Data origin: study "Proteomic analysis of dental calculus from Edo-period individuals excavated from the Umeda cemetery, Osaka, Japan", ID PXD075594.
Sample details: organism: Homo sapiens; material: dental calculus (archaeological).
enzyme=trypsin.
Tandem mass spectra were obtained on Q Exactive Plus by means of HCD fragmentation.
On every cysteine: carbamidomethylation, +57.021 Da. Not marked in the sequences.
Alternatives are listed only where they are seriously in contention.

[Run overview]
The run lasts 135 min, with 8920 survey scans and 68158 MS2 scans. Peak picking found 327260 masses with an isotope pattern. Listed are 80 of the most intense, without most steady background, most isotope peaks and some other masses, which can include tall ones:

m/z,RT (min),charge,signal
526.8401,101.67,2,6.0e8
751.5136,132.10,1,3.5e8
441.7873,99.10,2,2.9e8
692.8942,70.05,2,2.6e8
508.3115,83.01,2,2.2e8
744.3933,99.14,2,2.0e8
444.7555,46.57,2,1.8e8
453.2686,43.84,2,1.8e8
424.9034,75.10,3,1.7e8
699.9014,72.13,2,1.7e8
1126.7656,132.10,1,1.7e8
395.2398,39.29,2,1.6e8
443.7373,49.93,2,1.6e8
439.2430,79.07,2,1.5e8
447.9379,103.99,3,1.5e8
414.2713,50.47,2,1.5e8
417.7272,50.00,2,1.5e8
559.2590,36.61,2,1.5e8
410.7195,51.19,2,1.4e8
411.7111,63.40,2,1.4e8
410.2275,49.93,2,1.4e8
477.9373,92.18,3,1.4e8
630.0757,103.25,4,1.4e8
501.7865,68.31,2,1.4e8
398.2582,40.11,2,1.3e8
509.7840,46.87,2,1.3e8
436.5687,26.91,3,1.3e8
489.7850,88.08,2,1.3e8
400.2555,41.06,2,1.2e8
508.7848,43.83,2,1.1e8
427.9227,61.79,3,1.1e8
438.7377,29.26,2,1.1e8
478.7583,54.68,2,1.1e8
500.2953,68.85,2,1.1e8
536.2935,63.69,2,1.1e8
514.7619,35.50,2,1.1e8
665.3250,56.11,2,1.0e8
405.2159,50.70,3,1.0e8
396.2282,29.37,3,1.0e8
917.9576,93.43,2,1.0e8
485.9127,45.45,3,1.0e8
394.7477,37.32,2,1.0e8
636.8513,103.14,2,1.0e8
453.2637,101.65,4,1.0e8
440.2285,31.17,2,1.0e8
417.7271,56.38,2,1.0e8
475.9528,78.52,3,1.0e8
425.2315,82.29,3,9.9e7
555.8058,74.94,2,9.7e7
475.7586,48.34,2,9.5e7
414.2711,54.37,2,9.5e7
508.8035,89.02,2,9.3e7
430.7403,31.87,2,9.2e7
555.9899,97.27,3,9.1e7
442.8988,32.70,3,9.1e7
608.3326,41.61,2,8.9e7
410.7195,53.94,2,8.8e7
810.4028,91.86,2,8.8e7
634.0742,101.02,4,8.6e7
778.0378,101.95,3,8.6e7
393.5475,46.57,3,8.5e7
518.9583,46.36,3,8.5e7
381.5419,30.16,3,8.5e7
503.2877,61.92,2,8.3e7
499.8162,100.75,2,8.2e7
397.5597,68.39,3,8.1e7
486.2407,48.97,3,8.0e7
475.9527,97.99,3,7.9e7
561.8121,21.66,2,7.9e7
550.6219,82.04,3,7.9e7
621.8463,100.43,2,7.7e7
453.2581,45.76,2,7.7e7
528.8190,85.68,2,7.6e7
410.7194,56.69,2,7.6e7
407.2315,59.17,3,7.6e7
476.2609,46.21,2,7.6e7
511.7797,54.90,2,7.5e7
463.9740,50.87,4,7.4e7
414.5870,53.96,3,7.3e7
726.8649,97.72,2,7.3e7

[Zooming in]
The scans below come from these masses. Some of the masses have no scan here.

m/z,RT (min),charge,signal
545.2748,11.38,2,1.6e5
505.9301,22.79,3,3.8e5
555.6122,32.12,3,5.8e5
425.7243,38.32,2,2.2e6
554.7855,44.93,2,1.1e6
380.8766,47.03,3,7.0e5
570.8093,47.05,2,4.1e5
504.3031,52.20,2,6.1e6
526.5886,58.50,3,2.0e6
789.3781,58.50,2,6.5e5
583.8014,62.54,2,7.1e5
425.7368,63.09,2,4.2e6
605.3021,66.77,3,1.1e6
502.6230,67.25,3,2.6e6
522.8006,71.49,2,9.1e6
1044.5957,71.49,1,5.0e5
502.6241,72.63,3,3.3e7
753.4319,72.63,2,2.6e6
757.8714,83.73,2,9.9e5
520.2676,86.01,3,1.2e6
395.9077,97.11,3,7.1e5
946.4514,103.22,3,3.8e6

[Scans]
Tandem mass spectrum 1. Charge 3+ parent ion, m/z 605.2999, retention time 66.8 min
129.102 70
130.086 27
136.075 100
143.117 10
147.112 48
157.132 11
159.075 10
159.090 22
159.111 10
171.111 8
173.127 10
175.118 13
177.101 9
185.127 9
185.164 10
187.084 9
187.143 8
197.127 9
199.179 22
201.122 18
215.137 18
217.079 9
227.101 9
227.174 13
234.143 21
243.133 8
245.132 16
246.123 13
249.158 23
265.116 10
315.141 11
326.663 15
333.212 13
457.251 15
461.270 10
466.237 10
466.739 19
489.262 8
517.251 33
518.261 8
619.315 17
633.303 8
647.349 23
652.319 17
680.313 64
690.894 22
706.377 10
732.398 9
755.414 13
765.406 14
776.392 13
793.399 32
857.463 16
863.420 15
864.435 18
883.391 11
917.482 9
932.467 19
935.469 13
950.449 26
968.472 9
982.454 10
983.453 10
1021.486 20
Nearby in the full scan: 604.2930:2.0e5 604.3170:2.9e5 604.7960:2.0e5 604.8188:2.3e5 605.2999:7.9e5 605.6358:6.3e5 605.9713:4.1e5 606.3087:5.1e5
Sequence: TRCVYIASSEWQVSK [0.99]
Marked peaks: imm(Y) at 136.075, y1-H2O at 129.102, b5 at 680.313, y1 at 147.112, b4 at 517.251, b6 at 793.399, y1-NH3 at 130.086, y8 at 950.449, y5 at 647.349, imm(W) at 159.090, y2 at 234.143, y9 at 1021.486, b7 at 864.435, a5 at 652.319, y7 at 863.420, a6 at 765.406, y3 at 333.212, y6 at 776.392, int WQ at 315.141, int IA-CO at 157.132, int AS at 159.075, y4 at 461.270, y12+++ at 466.237, int IA at 185.127, int SE at 217.079

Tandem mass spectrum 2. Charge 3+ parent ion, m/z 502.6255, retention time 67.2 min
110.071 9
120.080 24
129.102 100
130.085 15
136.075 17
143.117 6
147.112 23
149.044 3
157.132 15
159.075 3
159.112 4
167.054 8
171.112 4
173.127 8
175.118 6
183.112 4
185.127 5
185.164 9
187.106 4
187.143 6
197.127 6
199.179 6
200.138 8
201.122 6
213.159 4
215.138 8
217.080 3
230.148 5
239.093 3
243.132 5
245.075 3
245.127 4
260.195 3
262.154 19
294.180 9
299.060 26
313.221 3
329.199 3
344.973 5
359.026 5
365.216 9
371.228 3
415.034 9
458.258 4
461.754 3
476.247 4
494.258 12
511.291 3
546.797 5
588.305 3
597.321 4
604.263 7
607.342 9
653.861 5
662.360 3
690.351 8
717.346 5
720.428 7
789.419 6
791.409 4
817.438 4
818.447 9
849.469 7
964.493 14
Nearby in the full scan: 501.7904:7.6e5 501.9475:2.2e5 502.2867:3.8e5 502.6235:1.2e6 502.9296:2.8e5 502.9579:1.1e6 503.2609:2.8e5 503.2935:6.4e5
Sequence: AKLTKDELIEAFK [0.99]
Marked peaks: y1-H2O at 129.102, imm(F) at 120.080, y1 at 147.112, y1-NH3 at 130.085, y8 at 964.493, y4 at 494.258, y5 at 607.342, y2 at 294.180, y3 at 365.216, b2 at 200.138, y6 at 720.428, y7 at 849.469, y11++ at 653.861, y9++ at 546.797, y10++ at 597.321, y4-H2O at 476.247, int LTKD at 458.258, y3++ at 183.112, b6++ at 329.199, b3 at 313.221

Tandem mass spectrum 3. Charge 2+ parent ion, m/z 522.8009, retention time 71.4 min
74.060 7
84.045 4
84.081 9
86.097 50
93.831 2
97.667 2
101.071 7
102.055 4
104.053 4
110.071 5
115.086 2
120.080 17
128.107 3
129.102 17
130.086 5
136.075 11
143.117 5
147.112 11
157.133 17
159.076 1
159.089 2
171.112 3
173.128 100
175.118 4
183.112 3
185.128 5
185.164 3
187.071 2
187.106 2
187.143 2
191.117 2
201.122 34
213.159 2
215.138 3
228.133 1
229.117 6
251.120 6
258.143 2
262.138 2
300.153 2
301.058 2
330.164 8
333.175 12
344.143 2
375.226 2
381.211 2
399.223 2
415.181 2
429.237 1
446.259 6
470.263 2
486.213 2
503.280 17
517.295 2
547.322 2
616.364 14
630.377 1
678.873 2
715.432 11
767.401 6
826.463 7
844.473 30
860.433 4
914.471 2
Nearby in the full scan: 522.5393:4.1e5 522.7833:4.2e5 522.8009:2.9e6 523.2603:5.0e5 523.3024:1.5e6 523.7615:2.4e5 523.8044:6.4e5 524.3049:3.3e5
Sequence: TVEVLGLGEK [0.99]
Marked peaks: a2 at 173.128, imm(L/I) at 86.097, b2 at 201.122, y8 at 844.473, y1-H2O at 129.102, y5 at 503.280, y6 at 616.364, y3 at 333.175, y1 at 147.112, y7 at 715.432, imm(K-NH3) at 84.081, b3 at 330.164, y8-H2O at 826.463, a1 at 74.060, y4 at 446.259, int VE at 229.117, y1-NH3 at 130.086, int LG-CO at 143.117, imm(E) at 102.055, imm(E-H2O) at 84.045, b2-H2O at 183.112, int VL-CO at 185.164, int LG at 171.112, int LGE at 300.153, int EVLG at 399.223, int GE at 187.071, int VL at 213.159, y2-H2O at 258.143, int GE-CO at 159.076, b4 at 429.237, int GLG at 228.133

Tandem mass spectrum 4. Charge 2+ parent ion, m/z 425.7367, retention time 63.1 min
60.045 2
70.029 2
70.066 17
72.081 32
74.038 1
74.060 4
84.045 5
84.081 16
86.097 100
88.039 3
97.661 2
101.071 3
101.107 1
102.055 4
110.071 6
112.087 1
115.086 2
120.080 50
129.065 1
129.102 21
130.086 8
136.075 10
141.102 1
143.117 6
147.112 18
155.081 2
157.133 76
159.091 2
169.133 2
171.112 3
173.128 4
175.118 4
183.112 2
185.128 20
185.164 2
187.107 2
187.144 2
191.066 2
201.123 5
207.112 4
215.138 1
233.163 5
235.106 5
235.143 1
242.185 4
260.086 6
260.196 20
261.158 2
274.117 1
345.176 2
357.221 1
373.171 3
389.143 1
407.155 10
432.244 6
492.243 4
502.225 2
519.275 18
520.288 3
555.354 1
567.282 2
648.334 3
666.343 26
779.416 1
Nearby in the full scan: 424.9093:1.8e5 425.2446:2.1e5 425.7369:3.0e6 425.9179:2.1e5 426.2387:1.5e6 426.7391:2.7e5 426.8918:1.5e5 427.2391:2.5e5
Sequence: ALFSGN[Deamidated]LK [0.98]
Marked peaks: imm(L/I) at 86.097, a2 at 157.133, imm(F) at 120.080, y6 at 666.343, y1-H2O at 129.102, b2 at 185.128, y2 at 260.196, y1 at 147.112, y5 at 519.275, imm(K-NH3) at 84.081, int FSGN[Deamidated] at 407.155, y1-NH3 at 130.086, y4 at 432.244, int SGN[Deamidated] at 260.086, int FS at 235.106, int LF-CO at 233.163, int FS-CO at 207.112, y2-H2O at 242.185, int SGN[Deamidated]L at 373.171, y6-H2O at 648.334, int LF at 261.158, imm(S) at 60.045, imm(K) at 101.107

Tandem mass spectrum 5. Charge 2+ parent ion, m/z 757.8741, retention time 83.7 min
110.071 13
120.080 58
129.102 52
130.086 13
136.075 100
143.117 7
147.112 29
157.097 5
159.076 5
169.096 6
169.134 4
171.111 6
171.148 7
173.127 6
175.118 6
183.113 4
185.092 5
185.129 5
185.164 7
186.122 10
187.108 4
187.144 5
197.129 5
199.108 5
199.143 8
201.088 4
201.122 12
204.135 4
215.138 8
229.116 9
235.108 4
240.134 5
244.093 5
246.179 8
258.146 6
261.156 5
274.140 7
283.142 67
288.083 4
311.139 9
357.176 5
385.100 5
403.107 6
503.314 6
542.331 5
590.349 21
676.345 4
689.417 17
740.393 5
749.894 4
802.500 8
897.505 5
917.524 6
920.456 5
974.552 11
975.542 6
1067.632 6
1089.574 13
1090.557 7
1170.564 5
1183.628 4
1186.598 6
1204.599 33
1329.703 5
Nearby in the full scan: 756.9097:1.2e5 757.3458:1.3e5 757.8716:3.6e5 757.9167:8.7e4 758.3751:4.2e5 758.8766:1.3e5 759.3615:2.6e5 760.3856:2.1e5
Sequence: YFN[Deamidated]DGDIVSGTVVK [0.90]
Marked peaks: imm(Y) at 136.075, a2 at 283.142, imm(F) at 120.080, y1-H2O at 129.102, y12 at 1204.599, y1 at 147.112, y6 at 590.349, y7 at 689.417, y11 at 1089.574, y1-NH3 at 130.086, int TV at 201.122, y10 at 974.552, int DI at 229.116, b2 at 311.139, int VV at 199.143, y2 at 246.179, y8 at 802.500, int VV-CO at 171.148, y5 at 503.314, int VS-H2O at 169.096, int N[Deamidated]DGD at 403.107, int TV-CO at 173.127, y12-H2O at 1186.598, y9 at 917.524, int GTV at 258.146, int GTV-H2O at 240.134, int GT at 159.076, int VS at 187.108, int TV-H2O at 183.113, int N[Deamidated]DG at 288.083, y13++ at 676.345

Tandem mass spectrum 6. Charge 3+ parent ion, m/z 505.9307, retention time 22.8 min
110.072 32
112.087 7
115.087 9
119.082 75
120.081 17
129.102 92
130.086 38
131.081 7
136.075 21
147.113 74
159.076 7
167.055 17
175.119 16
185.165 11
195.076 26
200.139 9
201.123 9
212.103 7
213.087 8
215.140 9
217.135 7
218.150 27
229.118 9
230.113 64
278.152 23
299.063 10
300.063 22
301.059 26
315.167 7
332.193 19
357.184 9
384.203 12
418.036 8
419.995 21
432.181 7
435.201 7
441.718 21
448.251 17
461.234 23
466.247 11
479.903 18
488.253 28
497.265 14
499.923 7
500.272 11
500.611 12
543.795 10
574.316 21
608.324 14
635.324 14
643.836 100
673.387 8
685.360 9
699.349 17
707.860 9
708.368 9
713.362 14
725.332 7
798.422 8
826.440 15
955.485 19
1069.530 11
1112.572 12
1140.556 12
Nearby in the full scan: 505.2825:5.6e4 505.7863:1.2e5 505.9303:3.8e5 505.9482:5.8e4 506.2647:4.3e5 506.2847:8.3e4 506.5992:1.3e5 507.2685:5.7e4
Sequence: TQAEREQVIENAK [0.99]
Marked peaks: y11++ at 643.836, y1-H2O at 129.102, y1 at 147.113, b2 at 230.113, y1-NH3 at 130.086, y2 at 218.150, y4 at 461.234, y5 at 574.316, y3 at 332.193, y12-NH3++ at 699.349, y11-NH3++ at 635.324, y10++ at 608.324, y9++ at 543.795, y12++ iso1 at 708.368, y2-H2O at 200.139, y12++ at 707.860, y2-NH3 at 201.123, y6 at 673.387, b2-NH3 at 213.087, y3-NH3 at 315.167, b2-H2O at 212.103, prec-H2O+++ at 499.923, imm(R-NH3) at 112.087

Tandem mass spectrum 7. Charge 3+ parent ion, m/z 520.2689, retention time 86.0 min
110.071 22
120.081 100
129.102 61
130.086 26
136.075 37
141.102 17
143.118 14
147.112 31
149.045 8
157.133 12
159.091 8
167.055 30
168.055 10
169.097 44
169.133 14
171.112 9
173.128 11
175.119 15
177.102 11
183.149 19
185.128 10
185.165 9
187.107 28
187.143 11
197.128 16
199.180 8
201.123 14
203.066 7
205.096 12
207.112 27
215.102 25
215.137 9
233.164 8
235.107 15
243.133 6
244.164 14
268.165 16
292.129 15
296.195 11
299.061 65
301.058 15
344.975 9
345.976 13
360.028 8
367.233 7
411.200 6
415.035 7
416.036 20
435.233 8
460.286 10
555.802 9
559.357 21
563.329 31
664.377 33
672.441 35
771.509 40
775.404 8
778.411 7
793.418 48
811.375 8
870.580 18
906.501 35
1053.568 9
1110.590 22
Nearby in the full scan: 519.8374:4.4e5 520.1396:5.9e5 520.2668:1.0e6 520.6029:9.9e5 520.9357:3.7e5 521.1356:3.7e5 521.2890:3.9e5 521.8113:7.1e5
Sequence: VN[Deamidated]SFGFIETPYRK [0.98]
Marked peaks: imm(F) at 120.081, y1-H2O at 129.102, y6 at 793.418, imm(Y) at 136.075, y7 at 906.501, y5 at 664.377, y1 at 147.112, y4 at 563.329, a2 at 187.107, y1-NH3 at 130.086, b2 at 215.102, y9 at 1110.590, int SFG at 292.129, y9++ at 555.802, y8 at 1053.568, y6-H2O at 775.404

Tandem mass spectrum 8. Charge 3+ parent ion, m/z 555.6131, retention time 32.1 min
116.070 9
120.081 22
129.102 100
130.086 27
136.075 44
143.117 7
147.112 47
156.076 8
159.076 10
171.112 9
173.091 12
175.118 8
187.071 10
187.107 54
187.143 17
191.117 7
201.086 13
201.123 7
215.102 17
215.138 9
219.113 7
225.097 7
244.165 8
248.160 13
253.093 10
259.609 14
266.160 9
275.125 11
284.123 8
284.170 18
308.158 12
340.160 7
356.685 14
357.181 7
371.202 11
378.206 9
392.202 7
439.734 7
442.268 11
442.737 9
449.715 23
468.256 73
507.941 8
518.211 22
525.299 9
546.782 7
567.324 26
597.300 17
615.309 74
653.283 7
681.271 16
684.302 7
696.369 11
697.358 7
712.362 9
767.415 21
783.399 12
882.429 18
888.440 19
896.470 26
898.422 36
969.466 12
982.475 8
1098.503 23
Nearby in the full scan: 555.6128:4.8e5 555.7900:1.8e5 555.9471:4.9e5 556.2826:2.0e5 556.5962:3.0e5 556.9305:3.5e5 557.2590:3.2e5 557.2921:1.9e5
Sequence: TLREDPADAEVPSHK [0.99]
Marked peaks: y1-H2O at 129.102, b5 at 615.309, y4 at 468.256, y1 at 147.112, b8 at 898.422, y1-NH3 at 130.086, y5 at 567.324, b8++ at 449.715, b10 at 1098.503, y2 at 284.170, y8 at 882.429, b5-H2O at 597.300, a2 at 187.143, b6++ at 356.685, int AE at 201.086, b9 at 969.466, b5++ at 308.158, b7 at 783.399, int AE-CO at 173.091, y6 at 696.369, y3 at 371.202, int AD-CO at 159.076, int AD at 187.071, b6 at 712.362, b2 at 215.138, y2-H2O at 266.160, int DPA at 284.123, b7++ at 392.202, int SH at 225.097

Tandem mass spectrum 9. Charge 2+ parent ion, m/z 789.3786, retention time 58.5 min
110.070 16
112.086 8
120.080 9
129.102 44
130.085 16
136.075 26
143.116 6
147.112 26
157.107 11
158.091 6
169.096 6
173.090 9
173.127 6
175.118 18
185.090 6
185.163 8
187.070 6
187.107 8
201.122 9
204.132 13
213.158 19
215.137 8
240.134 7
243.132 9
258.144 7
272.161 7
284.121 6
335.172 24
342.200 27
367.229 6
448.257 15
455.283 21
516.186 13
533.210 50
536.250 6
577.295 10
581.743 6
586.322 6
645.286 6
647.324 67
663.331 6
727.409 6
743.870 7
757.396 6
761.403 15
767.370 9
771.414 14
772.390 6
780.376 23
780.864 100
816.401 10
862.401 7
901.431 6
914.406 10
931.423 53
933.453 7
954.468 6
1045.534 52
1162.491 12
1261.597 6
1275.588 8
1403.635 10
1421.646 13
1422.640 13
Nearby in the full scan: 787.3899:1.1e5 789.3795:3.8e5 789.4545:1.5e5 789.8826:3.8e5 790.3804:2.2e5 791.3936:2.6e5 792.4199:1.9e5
Sequence: RCTDLAVDCALAGR [0.99]
Marked peaks: prec-NH3++ at 780.864, y6 at 647.324, b8 at 931.423, y10 at 1045.534, b4 at 533.210, prec-H2O++ at 780.376, y1 at 175.118, y13 iso1 at 1422.640, b4-NH3 at 516.186, y13 at 1421.646, b10 at 1162.491, y1-H2O at 157.107, b13 at 1403.635, b8-NH3 at 914.406, b7 at 816.401, imm(R-NH3) at 112.086, b11 at 1275.588, y1-NH3 at 158.091, y12 at 1261.597, b10++ at 581.743

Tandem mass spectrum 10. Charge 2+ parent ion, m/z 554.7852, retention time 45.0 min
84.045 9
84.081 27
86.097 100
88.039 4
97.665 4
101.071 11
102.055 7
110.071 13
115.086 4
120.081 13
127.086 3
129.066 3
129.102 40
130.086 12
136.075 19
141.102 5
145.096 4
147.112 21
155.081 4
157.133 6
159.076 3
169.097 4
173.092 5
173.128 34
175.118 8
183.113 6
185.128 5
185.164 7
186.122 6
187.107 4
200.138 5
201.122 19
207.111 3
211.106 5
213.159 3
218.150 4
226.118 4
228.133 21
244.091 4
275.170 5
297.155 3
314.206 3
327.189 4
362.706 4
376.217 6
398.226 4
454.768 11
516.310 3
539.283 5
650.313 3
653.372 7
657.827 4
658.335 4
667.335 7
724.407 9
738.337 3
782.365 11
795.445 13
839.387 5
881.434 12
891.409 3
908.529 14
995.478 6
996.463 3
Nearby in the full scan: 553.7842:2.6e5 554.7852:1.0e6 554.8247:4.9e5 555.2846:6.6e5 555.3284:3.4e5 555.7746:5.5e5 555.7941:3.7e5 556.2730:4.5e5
Sequence: INVDQYTGAK [0.99]
Marked peaks: imm(L/I) at 86.097, y1-H2O at 129.102, imm(K-NH3) at 84.081, y1 at 147.112, b2 at 228.133, imm(Y) at 136.075, y2-NH3 at 201.122, y8 at 881.434, y1-NH3 at 130.086, imm(Q) at 101.071, y7 at 782.365, imm(Q-NH3) at 84.045, y6 at 667.335, y9 at 995.478, y4 at 376.217, y3 at 275.170, a2 at 200.138, b2-NH3 at 211.106, y5 at 539.283, imm(D) at 88.039, y2 at 218.150, int DQ at 244.091, y6-NH3 at 650.313, int TG at 159.076, b8 at 891.409, int GA at 129.066

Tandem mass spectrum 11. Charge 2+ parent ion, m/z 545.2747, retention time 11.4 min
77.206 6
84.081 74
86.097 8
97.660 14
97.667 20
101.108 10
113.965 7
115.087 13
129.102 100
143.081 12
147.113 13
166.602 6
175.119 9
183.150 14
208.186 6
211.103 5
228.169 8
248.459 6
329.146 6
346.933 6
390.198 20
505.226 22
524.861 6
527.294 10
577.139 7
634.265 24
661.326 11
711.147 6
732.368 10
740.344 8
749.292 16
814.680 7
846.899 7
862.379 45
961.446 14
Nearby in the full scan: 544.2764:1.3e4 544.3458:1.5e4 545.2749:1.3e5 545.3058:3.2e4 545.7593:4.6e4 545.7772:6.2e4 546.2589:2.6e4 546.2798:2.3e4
Sequence: KVLDEN[Deamidated]GGEK [0.98]
Marked peaks: y1-H2O at 129.102, imm(K-NH3) at 84.081, y8 at 862.379, y6 at 634.265, y5 at 505.226, y4 at 390.198, y7 at 749.292, y9 at 961.446, y1 at 147.113, a1 at 101.108, imm(L/I) at 86.097, b7-NH3 at 740.344, b2 at 228.169

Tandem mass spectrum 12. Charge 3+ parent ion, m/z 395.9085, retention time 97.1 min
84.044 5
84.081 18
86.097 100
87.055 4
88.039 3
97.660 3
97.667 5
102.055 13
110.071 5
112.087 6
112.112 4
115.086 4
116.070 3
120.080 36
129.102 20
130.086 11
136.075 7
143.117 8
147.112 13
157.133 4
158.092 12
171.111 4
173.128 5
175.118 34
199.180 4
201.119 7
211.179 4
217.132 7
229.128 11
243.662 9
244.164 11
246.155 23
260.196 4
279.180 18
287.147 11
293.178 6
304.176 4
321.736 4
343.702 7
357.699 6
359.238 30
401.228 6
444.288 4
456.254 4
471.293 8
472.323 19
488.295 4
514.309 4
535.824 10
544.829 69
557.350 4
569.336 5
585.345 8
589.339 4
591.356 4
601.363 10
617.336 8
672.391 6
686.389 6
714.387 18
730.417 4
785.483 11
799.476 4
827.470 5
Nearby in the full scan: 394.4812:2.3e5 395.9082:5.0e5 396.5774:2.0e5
Sequence: PFRLAELLAR [0.99]
Marked peaks: imm(L/I) at 86.097, y9++ at 544.829, imm(F) at 120.080, y1 at 175.118, y3 at 359.238, y2 at 246.155, y4 at 472.323, b6 at 714.387, imm(E) at 102.055, y1-NH3 at 158.092, y7 at 785.483, y2-NH3 at 229.128, y5 at 601.363, y9-H2O++ at 535.824, y8++ at 471.293, b5 at 585.345, b3++ at 201.119, a2 at 217.132, b3 at 401.228, y6 at 672.391, b5++ at 293.178, imm(R-NH3) at 112.087, b6++ at 357.699, imm(E-H2O) at 84.044, b7 at 827.470, a5 at 557.350, int FR at 304.176, int FRLA at 488.295, a7 at 799.476, b4 at 514.309

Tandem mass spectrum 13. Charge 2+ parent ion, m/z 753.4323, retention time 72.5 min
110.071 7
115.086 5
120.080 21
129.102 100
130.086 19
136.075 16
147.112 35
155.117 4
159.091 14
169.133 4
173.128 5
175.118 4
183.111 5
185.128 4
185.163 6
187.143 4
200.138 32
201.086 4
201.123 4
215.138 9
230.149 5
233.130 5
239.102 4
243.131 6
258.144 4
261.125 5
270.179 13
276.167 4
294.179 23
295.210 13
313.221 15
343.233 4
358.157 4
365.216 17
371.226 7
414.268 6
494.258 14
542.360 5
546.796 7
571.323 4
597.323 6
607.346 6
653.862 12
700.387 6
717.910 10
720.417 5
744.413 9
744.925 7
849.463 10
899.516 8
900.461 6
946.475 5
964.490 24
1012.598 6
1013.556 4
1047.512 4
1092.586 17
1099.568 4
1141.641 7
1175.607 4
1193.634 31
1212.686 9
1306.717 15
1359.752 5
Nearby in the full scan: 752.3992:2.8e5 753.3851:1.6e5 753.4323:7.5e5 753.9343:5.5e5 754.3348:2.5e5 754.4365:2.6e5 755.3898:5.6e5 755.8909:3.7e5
The same neutral mass as scan 2, at another charge, but 5 min later. Shared peaks include that scan's y3, y4, y5, y7, y8, y9++, y10++ and y11++.
Sequence: AKLTKDELIEAFK [0.99]
Marked peaks: y1-H2O at 129.102, y1 at 147.112, b2 at 200.138, y10 at 1193.634, y8 at 964.490, y2 at 294.179, imm(F) at 120.080, y1-NH3 at 130.086, y9 at 1092.586, y3 at 365.216, b3 at 313.221, y11 at 1306.717, y4 at 494.258, b3-H2O at 295.210, y11++ at 653.862, y7 at 849.463, y12++ at 717.910, int LT at 215.138, b11 at 1212.686, b8 at 899.516, b10 at 1141.641, y9++ at 546.796, b4 at 414.268, b9 at 1012.598, y10++ at 597.323, y5 at 607.346, int EL at 243.131, b12 at 1359.752, int TK at 230.149, y8-H2O at 946.475, b2-NH3 at 183.111, b5 at 542.360, int DEL at 358.157, int EA at 201.086, int LT-CO at 187.143, b10++ at 571.323, int KLT at 343.233, y2-H2O at 276.167

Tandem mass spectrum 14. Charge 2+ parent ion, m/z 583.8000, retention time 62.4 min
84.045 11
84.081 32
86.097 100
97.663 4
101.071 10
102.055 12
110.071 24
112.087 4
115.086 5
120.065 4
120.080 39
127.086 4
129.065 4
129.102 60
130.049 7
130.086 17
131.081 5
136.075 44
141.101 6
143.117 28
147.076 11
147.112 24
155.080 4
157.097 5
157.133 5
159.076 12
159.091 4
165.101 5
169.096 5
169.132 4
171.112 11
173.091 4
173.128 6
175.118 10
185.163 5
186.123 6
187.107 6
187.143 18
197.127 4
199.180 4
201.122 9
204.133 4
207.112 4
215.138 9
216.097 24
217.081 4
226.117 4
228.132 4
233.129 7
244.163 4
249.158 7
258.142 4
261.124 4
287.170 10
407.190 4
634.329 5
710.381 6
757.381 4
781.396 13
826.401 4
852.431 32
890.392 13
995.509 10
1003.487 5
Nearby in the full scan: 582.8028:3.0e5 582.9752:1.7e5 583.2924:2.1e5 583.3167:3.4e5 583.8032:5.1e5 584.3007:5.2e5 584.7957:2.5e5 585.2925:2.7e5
Sequence: TGGVAFRAPYQ [0.99]
Marked peaks: imm(Y) at 136.075, imm(F) at 120.080, y7 at 852.431, b3 at 216.097, y6 at 781.396, b2 at 159.076, imm(Q-NH3) at 84.045, y1 at 147.076, imm(Q) at 101.071, y1-NH3 at 130.049, a2 at 131.081, b10-NH3 at 1003.487, y5 at 634.329, imm(R-NH3) at 112.087, y3 at 407.190, y1-H2O at 129.065, int GVA at 228.132

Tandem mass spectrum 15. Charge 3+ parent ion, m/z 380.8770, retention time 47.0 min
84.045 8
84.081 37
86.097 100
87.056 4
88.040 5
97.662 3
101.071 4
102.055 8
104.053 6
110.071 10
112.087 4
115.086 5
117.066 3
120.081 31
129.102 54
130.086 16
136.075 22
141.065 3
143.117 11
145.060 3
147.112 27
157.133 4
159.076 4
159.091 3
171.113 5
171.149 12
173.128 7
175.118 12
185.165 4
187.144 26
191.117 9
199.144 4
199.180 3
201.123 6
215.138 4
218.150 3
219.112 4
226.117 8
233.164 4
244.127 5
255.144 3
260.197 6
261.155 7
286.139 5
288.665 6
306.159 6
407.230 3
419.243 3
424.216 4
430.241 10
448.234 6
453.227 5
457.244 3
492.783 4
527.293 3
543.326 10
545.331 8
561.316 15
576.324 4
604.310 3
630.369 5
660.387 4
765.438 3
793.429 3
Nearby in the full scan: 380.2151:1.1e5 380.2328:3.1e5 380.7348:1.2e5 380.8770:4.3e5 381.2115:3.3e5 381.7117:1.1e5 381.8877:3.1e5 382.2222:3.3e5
Sequence: SGVRGFLYNK [0.99]
Marked peaks: imm(L/I) at 86.097, y1-H2O at 129.102, imm(K-NH3) at 84.081, imm(F) at 120.081, y1 at 147.112, imm(Y) at 136.075, y1-NH3 at 130.086, b3-H2O at 226.117, y2 at 261.155, b3 at 244.127, y3 at 424.216, imm(N) at 87.056, a6 at 576.324, imm(R-NH3) at 112.087, b5 at 457.244, b2 at 145.060, y9++ at 527.293, a2 at 117.066, b6 at 604.310

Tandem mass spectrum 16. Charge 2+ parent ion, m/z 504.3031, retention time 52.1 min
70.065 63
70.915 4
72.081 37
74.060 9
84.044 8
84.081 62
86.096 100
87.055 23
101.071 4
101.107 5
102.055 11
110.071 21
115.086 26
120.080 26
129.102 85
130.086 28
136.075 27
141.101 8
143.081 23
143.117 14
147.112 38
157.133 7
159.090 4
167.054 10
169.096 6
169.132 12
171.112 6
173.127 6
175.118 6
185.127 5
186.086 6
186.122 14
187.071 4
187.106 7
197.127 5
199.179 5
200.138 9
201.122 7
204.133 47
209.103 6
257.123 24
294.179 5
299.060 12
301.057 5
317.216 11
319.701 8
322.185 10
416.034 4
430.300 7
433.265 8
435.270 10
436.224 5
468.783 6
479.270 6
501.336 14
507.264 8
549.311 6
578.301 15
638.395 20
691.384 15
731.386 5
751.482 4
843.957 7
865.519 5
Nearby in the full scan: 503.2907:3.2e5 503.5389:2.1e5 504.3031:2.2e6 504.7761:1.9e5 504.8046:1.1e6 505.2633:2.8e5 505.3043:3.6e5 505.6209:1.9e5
Sequence: AANLHALIGK [0.99]
Marked peaks: imm(L/I) at 86.096, y1-H2O at 129.102, imm(K-NH3) at 84.081, y2 at 204.133, y1 at 147.112, y1-NH3 at 130.086, a2 at 115.086, b3 at 257.123, b2 at 143.081, imm(N) at 87.055, imm(H) at 110.071, y6 at 638.395, b6 at 578.301, b7 at 691.384, int IG-CO at 143.117, y5 at 501.336, y2-H2O at 186.122, y3 at 317.216, int LHA at 322.185, int LHAL at 435.270, b5 at 507.264, y8++ at 433.265, y6++ at 319.701, y4 at 430.300, y2-NH3 at 187.106, int AL-CO at 157.133, int HA at 209.103, a5 at 479.270, int AN at 186.086, y9++ at 468.783, int IG at 171.112, int AL at 185.127, y8 at 865.519, imm(K) at 101.107, y7 at 751.482

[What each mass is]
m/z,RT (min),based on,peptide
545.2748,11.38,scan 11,KVLDEN[Deamidated]GGEK
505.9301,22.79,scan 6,TQAEREQVIENAK
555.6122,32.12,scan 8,TLREDPADAEVPSHK
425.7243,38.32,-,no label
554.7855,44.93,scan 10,INVDQYTGAK
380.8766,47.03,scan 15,SGVRGFLYNK
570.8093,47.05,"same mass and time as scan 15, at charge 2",SGVRGFLYNK
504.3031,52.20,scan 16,AANLHALIGK
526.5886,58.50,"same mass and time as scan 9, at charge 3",RCTDLAVDCALAGR
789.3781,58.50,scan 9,RCTDLAVDCALAGR
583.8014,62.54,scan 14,TGGVAFRAPYQ
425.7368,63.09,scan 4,ALFSGN[Deamidated]LK
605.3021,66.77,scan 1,TRCVYIASSEWQVSK
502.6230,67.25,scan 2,AKLTKDELIEAFK
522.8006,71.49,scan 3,TVEVLGLGEK
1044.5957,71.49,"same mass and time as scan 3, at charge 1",TVEVLGLGEK
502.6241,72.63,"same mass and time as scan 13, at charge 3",AKLTKDELIEAFK
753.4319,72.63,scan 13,AKLTKDELIEAFK
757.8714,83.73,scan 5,YFN[Deamidated]DGDIVSGTVVK
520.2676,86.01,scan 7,VN[Deamidated]SFGFIETPYRK
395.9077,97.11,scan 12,PFRLAELLAR
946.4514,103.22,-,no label